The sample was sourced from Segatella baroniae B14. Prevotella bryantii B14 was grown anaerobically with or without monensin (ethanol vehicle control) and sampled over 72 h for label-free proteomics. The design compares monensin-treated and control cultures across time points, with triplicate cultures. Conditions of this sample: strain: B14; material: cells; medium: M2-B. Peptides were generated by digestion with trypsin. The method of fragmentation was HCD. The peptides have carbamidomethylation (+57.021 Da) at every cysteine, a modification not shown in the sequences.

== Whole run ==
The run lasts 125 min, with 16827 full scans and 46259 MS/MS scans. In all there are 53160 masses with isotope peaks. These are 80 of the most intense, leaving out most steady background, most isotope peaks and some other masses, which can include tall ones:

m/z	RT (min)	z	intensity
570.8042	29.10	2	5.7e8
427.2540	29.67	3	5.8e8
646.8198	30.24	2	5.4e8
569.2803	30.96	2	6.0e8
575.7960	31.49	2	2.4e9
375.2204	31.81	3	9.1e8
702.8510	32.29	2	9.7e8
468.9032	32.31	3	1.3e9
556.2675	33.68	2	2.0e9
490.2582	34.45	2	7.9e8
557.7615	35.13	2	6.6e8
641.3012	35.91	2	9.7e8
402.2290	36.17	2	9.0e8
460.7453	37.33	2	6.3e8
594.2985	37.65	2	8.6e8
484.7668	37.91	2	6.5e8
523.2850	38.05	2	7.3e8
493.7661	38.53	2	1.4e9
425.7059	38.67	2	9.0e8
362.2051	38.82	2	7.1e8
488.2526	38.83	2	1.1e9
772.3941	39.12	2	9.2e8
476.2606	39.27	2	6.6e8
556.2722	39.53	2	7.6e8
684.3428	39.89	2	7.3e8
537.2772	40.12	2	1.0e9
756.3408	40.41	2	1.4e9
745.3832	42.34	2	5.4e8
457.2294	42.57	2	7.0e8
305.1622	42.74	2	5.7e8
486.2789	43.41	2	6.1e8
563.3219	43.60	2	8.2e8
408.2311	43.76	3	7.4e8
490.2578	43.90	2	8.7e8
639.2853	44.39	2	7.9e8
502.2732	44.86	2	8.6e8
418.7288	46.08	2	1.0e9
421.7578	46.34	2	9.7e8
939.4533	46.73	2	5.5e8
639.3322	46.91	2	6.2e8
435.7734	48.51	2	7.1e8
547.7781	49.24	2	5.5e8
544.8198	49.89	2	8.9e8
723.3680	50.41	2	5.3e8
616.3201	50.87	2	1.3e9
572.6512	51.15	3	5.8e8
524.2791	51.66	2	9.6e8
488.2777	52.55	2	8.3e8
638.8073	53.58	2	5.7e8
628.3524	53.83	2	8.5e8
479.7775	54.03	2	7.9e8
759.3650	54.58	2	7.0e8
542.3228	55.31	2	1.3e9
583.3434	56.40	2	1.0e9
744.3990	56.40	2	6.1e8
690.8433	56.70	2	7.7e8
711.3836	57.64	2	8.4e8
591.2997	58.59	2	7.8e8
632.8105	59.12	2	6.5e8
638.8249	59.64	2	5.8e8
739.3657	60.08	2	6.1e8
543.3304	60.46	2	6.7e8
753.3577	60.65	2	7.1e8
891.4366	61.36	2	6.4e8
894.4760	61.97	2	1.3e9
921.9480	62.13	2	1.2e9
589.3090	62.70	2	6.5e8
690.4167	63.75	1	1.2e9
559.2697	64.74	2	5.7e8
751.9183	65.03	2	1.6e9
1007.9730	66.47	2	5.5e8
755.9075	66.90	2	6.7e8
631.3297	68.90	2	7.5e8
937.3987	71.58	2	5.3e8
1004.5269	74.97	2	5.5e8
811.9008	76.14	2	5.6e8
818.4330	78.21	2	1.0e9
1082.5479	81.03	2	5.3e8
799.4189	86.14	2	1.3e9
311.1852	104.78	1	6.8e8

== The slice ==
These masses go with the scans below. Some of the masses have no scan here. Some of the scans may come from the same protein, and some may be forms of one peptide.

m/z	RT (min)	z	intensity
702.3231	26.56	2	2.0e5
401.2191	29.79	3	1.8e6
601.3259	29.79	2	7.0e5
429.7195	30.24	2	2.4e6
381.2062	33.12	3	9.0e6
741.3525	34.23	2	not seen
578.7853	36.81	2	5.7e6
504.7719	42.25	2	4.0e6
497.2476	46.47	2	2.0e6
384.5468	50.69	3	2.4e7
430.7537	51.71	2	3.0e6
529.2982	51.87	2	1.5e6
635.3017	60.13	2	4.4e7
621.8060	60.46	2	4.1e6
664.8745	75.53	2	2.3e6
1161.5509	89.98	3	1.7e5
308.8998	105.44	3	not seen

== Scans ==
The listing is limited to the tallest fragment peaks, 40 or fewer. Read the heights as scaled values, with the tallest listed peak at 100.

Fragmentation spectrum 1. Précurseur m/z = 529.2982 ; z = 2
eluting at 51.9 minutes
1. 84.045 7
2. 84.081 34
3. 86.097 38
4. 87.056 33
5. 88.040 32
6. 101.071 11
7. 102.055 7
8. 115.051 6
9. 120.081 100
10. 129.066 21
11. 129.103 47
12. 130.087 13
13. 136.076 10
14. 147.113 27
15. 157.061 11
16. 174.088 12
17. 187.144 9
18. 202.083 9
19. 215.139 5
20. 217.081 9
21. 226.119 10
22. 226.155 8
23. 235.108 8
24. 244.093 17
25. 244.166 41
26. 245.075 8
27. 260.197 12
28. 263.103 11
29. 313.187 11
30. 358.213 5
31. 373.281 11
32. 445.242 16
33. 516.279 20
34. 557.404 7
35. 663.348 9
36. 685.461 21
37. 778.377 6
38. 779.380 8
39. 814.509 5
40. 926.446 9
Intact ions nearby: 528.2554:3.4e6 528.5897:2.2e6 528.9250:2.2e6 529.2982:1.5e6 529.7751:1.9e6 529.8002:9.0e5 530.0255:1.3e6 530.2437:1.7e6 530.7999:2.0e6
Plausible peptides:
1. AGDEGAAIILK | 99%
Source protein: Putative lipoprotein (PBR_0583, D8DXS6, Segatella baroniae)
Identified fragments: 84.045 imm E-H2O | 84.081 imm K-NH3 | 86.097 imm L/I | 88.040 imm D | 101.071 a2 | 102.055 imm E | 129.066 b2 | 129.103 y1-H2O | 130.087 y1-NH3 | 147.113 y1 | 244.093 b3 | 260.197 y2 | 313.187 int. GAAI | 373.281 y3 | 557.404 y5 | 685.461 y7 | 814.509 y8
Probably mixed in: NSDNKVFDFASNPK (3+), giving 202.083 b2 | 244.166 y2 | 445.242 y4 | 516.279 y5 | 663.348 y6 | 778.377 y7

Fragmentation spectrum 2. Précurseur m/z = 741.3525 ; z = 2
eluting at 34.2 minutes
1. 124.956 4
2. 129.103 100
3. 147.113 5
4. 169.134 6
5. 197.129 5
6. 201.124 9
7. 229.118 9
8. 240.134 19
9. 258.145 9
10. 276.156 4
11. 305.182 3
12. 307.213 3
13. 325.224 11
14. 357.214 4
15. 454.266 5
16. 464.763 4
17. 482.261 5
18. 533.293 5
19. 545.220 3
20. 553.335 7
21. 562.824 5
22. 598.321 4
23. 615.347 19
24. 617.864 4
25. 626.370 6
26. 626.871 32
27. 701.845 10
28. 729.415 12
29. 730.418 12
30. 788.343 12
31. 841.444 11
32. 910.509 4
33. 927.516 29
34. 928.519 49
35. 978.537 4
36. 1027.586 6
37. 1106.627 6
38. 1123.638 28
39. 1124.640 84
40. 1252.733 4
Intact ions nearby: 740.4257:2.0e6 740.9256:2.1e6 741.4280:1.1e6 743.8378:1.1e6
Plausible peptides: unknown

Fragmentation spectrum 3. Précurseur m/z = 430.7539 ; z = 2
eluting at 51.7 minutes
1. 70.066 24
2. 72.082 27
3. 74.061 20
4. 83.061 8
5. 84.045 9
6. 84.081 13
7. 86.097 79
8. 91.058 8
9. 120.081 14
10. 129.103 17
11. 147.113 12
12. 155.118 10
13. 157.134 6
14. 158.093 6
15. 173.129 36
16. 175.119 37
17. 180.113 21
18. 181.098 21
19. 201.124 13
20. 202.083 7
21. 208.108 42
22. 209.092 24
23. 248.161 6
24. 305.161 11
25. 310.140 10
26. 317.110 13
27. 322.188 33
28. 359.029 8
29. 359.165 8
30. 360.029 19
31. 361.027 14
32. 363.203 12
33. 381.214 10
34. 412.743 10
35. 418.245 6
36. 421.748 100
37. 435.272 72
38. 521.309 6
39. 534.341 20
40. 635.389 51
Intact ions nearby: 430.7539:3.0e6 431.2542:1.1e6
Plausible peptides:
1. AKPELFR | 40%
Source protein: Restriction endonuclease (PBR_2712, D8DX89, Segatella baroniae), if the peptide is right
Identified fragments: 70.066 imm P | 84.045 imm E-H2O | 84.081 imm K-NH3 | 86.097 imm L/I | 120.081 imm F | 158.093 y1-NH3 | 175.119 y1 | 305.161 y2-NH3 | 322.188 y2 | 418.245 y3-NH3 | 421.748 prec-H2O^2 | 435.272 y3 | 521.309 b5-H2O

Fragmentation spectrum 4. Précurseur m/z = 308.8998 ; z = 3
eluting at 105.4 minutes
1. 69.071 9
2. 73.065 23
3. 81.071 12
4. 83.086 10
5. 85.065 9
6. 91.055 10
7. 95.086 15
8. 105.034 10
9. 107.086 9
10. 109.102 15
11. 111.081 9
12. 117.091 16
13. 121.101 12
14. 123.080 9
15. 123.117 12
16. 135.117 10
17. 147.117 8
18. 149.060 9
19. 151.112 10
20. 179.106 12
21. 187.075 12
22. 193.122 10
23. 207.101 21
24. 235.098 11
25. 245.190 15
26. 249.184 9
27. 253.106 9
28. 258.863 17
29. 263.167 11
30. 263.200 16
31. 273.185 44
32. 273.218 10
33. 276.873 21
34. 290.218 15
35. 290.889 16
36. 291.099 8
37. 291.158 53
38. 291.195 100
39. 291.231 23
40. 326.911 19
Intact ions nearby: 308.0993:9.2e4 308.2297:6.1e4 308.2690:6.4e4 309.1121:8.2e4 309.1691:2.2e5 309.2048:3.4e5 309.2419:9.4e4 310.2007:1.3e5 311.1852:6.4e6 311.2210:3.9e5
Plausible peptides: unidentified

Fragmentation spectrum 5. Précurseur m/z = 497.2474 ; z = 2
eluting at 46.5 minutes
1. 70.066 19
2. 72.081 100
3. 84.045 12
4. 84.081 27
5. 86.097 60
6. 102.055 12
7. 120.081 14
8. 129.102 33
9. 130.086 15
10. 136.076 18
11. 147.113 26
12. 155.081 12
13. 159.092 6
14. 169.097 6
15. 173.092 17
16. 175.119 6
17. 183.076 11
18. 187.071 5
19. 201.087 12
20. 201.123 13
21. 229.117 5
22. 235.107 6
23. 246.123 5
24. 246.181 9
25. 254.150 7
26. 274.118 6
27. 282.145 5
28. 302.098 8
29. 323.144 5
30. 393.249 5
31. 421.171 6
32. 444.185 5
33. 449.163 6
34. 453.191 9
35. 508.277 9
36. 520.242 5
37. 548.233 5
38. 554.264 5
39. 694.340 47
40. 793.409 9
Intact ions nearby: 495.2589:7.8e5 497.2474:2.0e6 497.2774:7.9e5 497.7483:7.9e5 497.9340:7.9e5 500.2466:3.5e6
Plausible peptides:
1. EAVGEDFVK | 99%
Source protein: Putative lipoprotein (PBR_0583, D8DXS6, Segatella baroniae)
Identified fragments: 72.081 imm V | 84.045 imm E-H2O | 84.081 imm K-NH3 | 102.055 a1 | 120.081 imm F | 129.102 y1-H2O | 130.086 y1-NH3 | 147.113 y1 | 173.092 a2 | 183.076 b2-H2O | 187.071 int. GE | 201.087 b2 | 246.181 y2 | 282.145 b3-H2O | 302.098 int. GED | 393.249 y3 | 449.163 int. GEDF | 508.277 y4 | 694.340 y6 | 793.409 y7

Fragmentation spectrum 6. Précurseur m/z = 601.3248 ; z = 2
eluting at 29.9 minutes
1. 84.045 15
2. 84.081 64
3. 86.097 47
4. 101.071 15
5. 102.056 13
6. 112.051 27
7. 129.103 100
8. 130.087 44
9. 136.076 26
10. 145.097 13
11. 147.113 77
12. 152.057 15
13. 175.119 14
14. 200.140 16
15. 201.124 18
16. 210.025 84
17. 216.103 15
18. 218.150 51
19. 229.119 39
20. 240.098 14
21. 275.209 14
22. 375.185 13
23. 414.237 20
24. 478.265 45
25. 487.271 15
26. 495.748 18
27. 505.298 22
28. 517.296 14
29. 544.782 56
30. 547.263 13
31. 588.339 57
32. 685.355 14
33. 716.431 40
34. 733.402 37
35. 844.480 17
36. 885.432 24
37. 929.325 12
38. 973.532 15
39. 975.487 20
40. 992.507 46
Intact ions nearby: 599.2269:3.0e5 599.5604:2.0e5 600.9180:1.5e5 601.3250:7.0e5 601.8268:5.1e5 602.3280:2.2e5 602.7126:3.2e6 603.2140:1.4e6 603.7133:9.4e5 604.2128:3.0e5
Plausible peptides:
1. LDEQKAEAVAK | 99%
Source protein: UDP-galactopyranose mutase (glf, D8DUW9, Segatella baroniae)
Identified fragments: 84.045 imm E-H2O | 84.081 imm K-NH3 | 86.097 imm L/I | 101.071 imm Q | 102.056 imm E | 129.103 y1-H2O | 130.087 y1-NH3 | 147.113 y1 | 200.140 y2-H2O | 201.124 a2 | 218.150 y2 | 229.119 b2 | 414.237 y8-NH3^2 | 478.265 y9-H2O^2 | 487.271 y9^2 | 517.296 y5 | 544.782 y10^2 | 588.339 y6 | 685.355 b6 | 716.431 y7 | 885.432 b8 | 973.532 y9

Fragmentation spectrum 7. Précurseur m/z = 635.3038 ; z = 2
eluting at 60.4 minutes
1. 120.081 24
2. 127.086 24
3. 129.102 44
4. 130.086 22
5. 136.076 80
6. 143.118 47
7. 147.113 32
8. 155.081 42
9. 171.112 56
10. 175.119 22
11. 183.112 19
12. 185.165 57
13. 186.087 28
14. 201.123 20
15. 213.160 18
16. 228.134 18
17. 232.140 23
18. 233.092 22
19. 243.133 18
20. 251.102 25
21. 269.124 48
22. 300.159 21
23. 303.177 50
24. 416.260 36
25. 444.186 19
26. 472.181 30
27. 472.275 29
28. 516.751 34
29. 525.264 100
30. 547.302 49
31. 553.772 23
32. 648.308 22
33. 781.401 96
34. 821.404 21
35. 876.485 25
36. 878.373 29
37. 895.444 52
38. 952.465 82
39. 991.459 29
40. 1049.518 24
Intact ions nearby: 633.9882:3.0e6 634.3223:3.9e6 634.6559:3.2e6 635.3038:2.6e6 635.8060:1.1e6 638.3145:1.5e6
Plausible peptides:
1. YGPGNFSMIAGR | 99%
Source protein: Putative calcineurin superfamily phosphohydrolase (PBR_1511, D8DTS6, Segatella baroniae)
Identified fragments: 120.081 imm F | 127.086 int. GP-CO | 136.076 imm Y | 155.081 int. GP | 175.119 y1 | 232.140 y2 | 269.124 int. PGN | 303.177 y3 | 416.260 y4 | 472.181 b5-NH3 | 516.751 y10-NH3^2 | 525.264 y10^2 | 547.302 y5 | 553.772 y11^2 | 781.401 y7 | 895.444 y8 | 952.465 y9 | 1049.518 y10

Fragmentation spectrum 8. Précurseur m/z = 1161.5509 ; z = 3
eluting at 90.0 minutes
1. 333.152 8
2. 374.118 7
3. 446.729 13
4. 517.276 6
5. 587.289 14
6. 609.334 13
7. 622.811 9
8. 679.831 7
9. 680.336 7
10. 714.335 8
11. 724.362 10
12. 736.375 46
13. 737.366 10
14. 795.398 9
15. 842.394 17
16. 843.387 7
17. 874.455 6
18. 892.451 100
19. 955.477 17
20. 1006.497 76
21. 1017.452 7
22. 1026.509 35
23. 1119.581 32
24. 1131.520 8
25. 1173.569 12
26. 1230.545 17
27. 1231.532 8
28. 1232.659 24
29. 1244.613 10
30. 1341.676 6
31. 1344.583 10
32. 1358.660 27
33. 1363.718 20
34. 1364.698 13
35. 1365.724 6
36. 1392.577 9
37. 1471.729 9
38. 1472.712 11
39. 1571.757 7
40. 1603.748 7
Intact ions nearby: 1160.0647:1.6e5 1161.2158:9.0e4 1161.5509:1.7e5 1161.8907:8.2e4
Plausible peptides: unassigned

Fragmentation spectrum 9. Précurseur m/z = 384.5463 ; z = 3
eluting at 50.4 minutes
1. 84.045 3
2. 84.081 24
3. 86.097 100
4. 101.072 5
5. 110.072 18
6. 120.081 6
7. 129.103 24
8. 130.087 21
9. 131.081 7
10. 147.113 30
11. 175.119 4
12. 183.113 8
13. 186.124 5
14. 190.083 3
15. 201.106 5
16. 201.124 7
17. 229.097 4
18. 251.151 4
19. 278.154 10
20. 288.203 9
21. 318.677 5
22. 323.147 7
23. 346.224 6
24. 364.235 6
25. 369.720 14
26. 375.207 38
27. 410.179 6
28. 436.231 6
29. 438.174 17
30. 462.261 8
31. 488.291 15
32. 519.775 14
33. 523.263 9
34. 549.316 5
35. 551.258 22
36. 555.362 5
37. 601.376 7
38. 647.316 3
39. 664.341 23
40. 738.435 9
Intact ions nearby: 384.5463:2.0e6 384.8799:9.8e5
Plausible peptides:
1. FPNAFIIAMK | 20%
2. AYKICLDIR | 15%
Identified fragments (first sequence): 84.081 imm K-NH3 | 86.097 imm L/I | 120.081 imm F | 129.103 y1-H2O | 130.087 y1-NH3 | 147.113 y1 | 278.154 y2

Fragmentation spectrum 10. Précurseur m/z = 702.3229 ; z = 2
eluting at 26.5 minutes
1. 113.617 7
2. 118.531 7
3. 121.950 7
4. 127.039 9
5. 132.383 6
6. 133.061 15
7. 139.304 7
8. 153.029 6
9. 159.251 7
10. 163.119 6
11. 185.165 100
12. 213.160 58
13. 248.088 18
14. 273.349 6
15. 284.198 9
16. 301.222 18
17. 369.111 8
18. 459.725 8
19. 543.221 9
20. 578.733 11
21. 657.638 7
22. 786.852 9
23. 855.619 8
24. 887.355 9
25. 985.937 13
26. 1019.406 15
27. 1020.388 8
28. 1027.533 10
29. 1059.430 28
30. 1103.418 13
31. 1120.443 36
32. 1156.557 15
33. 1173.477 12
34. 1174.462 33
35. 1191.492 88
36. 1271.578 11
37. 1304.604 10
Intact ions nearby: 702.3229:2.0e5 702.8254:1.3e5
Plausible peptides:
1. VLATNNREEEDN | 99%
Source protein: ATP-grasp domain-containing protein (PBR_2020, D8DWI7, Segatella baroniae)
Identified fragments: 133.061 y1 | 185.165 a2 | 213.160 b2 | 248.088 y2 | 284.198 b3 | 887.355 y7-H2O | 1019.406 y8 | 1027.533 b9 | 1103.418 y9-NH3 | 1120.443 y9 | 1156.557 b10 | 1173.477 y10-H2O | 1174.462 y10-NH3 | 1191.492 y10 | 1271.578 b11

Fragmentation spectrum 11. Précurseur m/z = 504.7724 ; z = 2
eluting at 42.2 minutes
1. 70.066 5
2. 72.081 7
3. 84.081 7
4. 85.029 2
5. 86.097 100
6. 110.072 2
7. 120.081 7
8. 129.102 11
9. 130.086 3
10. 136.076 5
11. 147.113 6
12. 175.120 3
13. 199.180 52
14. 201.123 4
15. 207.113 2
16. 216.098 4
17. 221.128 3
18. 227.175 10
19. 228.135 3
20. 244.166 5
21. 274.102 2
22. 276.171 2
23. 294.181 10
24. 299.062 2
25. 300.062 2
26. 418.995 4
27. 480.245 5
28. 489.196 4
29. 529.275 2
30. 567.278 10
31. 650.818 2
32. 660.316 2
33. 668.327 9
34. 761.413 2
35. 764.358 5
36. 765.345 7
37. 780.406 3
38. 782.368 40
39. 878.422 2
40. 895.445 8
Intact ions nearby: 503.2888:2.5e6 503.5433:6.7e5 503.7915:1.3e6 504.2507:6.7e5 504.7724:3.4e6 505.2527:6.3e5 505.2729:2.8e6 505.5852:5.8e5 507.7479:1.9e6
Plausible peptides:
1. IINTSGEFK | 99%
Source protein: SusE outer membrane protein domain-containing protein (PBR_0846, D8E0M1, Segatella baroniae)
Identified fragments: 84.081 imm K-NH3 | 86.097 imm L/I | 120.081 imm F | 129.102 y1-H2O | 130.086 y1-NH3 | 147.113 y1 | 199.180 a2 | 216.098 int. NT | 227.175 b2 | 228.135 int. IN | 274.102 int. SGE | 276.171 y2-H2O | 294.181 y2 | 480.245 y4 | 567.278 y5 | 668.327 y6 | 764.358 y7-H2O | 765.345 y7-NH3 | 782.368 y7 | 878.422 y8-NH3 | 895.445 y8

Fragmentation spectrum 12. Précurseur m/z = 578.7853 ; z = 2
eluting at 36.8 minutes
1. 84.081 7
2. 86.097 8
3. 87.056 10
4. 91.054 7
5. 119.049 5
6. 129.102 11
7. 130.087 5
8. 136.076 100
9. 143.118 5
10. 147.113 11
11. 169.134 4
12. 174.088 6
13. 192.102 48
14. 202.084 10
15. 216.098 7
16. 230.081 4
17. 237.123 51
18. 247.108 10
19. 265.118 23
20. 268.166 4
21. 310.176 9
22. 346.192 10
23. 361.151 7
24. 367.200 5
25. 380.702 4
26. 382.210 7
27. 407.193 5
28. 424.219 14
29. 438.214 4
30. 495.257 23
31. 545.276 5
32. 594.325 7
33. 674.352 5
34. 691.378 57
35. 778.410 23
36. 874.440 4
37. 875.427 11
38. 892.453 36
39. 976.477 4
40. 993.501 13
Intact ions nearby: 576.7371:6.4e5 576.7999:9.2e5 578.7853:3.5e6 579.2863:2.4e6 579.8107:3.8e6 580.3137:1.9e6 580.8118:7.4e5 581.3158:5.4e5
Plausible peptides:
1. YTNSPVANYK | 99%
Source protein: UDP-galactopyranose mutase (glf, D8DUW9, Segatella baroniae)
Identified fragments: 84.081 imm K-NH3 | 87.056 imm N | 129.102 y1-H2O | 130.087 y1-NH3 | 136.076 imm Y | 147.113 y1 | 174.088 int. NS-CO | 202.084 int. NS | 216.098 int. TN | 237.123 a2 | 247.108 b2-H2O | 265.118 b2 | 268.166 int. PVA | 310.176 y2 | 346.192 y6^2 | 361.151 b3-H2O | 380.702 y7-H2O^2 | 382.210 int. PVAN | 407.193 y3-NH3 | 424.219 y3 | 438.214 y8-NH3^2 | 495.257 y4 | 545.276 int. PVANY | 594.325 y5 | 674.352 y6-NH3 | 691.378 y6 | 778.410 y7 | 874.440 y8-H2O | 875.427 y8-NH3 | 892.453 y8 | 976.477 y9-NH3 | 993.501 y9

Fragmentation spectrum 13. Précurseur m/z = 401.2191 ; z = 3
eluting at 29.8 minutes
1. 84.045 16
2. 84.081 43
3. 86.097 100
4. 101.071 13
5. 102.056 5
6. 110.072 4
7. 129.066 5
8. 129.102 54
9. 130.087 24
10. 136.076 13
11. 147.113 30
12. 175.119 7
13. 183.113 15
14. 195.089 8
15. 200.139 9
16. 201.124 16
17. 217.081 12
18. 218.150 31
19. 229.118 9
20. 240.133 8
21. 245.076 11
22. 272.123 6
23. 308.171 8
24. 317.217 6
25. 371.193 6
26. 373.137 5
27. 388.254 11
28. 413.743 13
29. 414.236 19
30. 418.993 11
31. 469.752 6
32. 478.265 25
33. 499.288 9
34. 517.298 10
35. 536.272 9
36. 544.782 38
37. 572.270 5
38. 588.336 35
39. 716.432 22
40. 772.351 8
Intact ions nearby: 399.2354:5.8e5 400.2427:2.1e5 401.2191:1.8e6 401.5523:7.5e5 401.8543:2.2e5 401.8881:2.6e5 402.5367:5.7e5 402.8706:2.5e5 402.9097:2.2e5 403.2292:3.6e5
The same neutral mass as scan 6, in a different charge state and at about the same time. Shared peaks include scan 6's b2, y1, y2, y5, y6, y7 and y10^2.
Plausible peptides:
1. LDEQKAEAVAK | 99%
Source protein: UDP-galactopyranose mutase (glf, D8DUW9, Segatella baroniae)
Identified fragments: 84.045 imm E-H2O | 84.081 imm K-NH3 | 86.097 imm L/I | 101.071 imm Q | 102.056 imm E | 129.102 y1-H2O | 130.087 y1-NH3 | 147.113 y1 | 200.139 y2-H2O | 201.124 a2 | 217.081 int. DE-CO | 218.150 y2 | 229.118 b2 | 245.076 int. DE | 272.123 int. AEA | 317.217 y3 | 371.193 int. AEAV | 373.137 int. DEQ | 388.254 y4 | 413.743 y8-H2O^2 | 414.236 y8-NH3^2 | 478.265 y9-H2O^2 | 499.288 y5-H2O | 517.298 y5 | 536.272 y10-NH3^2 | 544.782 y10^2 | 588.336 y6 | 716.432 y7

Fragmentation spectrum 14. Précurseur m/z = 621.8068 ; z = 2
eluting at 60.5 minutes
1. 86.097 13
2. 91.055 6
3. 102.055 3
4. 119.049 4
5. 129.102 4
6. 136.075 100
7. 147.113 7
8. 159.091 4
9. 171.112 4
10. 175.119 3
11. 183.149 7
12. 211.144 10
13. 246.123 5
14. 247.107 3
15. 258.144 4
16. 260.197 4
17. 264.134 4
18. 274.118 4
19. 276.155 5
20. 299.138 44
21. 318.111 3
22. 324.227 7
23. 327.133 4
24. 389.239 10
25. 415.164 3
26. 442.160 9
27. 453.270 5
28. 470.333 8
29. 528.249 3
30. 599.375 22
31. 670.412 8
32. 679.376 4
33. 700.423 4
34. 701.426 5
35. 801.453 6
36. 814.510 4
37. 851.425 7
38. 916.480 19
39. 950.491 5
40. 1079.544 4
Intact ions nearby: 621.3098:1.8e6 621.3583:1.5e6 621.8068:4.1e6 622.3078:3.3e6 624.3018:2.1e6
Plausible peptides:
1. YYDMAPIIEK | 99%
Source protein: UDP-galactopyranose mutase (glf, D8DUW9, Segatella baroniae)
Identified fragments: 86.097 imm L/I | 102.055 imm E | 129.102 y1-H2O | 136.075 imm Y | 147.113 y1 | 183.149 int. PI-CO | 211.144 int. PI | 258.144 y2-H2O | 276.155 y2 | 299.138 a2 | 318.111 int. DMA | 324.227 int. PII | 327.133 b2 | 389.239 y3 | 415.164 int. DMAP | 442.160 b3 | 453.270 int. PIIE | 599.375 y5 | 670.412 y6 | 801.453 y7 | 916.480 y8 | 1079.544 y9

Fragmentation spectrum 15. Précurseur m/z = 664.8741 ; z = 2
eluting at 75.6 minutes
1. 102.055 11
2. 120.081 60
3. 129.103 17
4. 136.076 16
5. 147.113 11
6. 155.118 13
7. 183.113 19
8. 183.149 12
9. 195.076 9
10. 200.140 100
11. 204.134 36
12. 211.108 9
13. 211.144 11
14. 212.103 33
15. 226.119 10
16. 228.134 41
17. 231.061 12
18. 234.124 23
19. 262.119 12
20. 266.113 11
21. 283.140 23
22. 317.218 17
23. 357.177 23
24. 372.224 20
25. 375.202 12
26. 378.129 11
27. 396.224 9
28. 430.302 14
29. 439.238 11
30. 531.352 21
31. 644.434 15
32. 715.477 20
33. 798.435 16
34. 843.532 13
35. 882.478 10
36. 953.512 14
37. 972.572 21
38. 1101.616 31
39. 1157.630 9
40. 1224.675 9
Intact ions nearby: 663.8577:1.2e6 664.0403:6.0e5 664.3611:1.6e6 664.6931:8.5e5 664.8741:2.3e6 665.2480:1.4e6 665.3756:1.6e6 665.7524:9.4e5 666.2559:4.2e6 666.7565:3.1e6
Plausible peptides:
1. NLEEQALTLIGK | 99%
Source protein: UDP-galactopyranose mutase (glf, D8DUW9, Segatella baroniae)
Identified fragments: 102.055 imm E | 129.103 y1-H2O | 147.113 y1 | 200.140 a2 | 204.134 y2 | 211.108 b2-NH3 | 228.134 b2 | 317.218 y3 | 357.177 b3 | 430.302 y4 | 531.352 y5 | 644.434 y6 | 715.477 y7 | 843.532 y8 | 972.572 y9 | 1101.616 y10

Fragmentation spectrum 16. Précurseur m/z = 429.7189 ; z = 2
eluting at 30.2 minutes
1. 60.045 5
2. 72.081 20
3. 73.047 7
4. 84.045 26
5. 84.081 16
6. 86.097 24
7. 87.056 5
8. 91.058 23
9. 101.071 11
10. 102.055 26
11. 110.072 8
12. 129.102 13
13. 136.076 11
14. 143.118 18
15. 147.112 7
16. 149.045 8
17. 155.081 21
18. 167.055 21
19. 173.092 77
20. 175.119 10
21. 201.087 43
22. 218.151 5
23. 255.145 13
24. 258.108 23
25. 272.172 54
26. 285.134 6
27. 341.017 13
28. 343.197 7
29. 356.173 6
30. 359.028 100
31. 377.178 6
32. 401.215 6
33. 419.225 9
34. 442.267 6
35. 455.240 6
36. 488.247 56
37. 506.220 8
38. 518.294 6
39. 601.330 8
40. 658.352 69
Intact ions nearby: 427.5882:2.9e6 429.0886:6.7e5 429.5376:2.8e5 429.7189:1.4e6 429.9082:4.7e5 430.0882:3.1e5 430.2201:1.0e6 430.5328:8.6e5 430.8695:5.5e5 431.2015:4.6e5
Plausible peptides:
1. AEGISEPR | 99%
Source protein: UDP-galactopyranose mutase (glf, D8DUW9, Segatella baroniae)
Identified fragments: 60.045 imm S | 84.045 imm E-H2O | 86.097 imm L/I | 102.055 imm E | 173.092 a2 | 175.119 y1 | 201.087 b2 | 255.145 y2-NH3 | 258.108 b3 | 272.172 y2 | 401.215 y3 | 488.247 y4 | 601.330 y5 | 658.352 y6
Probably mixed in: HFAVNSQESDR (3+), giving 285.134 b2 | 356.173 b3 | 377.178 y3 | 455.240 b4 | 506.220 y4

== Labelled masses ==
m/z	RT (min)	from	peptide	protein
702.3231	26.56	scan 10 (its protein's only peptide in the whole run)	VLATNNREEEDN	ATP-grasp domain-containing protein (D8DWI7) (rests on one peptide)
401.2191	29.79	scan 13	LDEQKAEAVAK	glf
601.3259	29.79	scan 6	LDEQKAEAVAK	glf
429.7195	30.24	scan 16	AEGISEPR	glf
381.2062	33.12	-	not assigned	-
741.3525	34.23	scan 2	not assigned	-
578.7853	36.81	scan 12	YTNSPVANYK	glf
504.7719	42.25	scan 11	IINTSGEFK	SusE outer membrane protein domain-containing protein (D8E0M1)
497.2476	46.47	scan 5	EAVGEDFVK	Putative lipoprotein (D8DXS6)
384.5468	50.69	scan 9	FPNAFIIAMK (only a guess)	-
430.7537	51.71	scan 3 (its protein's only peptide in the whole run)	AKPELFR (only a guess)	Restriction endonuclease (D8DX89), if the peptide is right (rests on one peptide)
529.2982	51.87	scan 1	AGDEGAAIILK	Putative lipoprotein (D8DXS6)
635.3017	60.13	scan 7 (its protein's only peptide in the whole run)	YGPGNFSMIAGR	Putative calcineurin superfamily phosphohydrolase (D8DTS6) (rests on one peptide)
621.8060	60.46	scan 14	YYDMAPIIEK	glf
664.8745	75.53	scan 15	NLEEQALTLIGK	glf
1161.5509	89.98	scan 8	not assigned	-
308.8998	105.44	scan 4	not assigned	-

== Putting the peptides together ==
- Scans 1 and 5: 2 peptides of Putative lipoprotein (PBR_0583, D8DXS6, Segatella baroniae). These scans cover residues 96-104 and 254-264 of its 304 residues.
- Scans 6, 12, 13, 14, 15 and 16: 5 peptides of UDP-galactopyranose mutase (glf, D8DUW9, Segatella baroniae). These scans cover residues 82-91, 120-130, 133-152 and 378-387 of its 393 residues.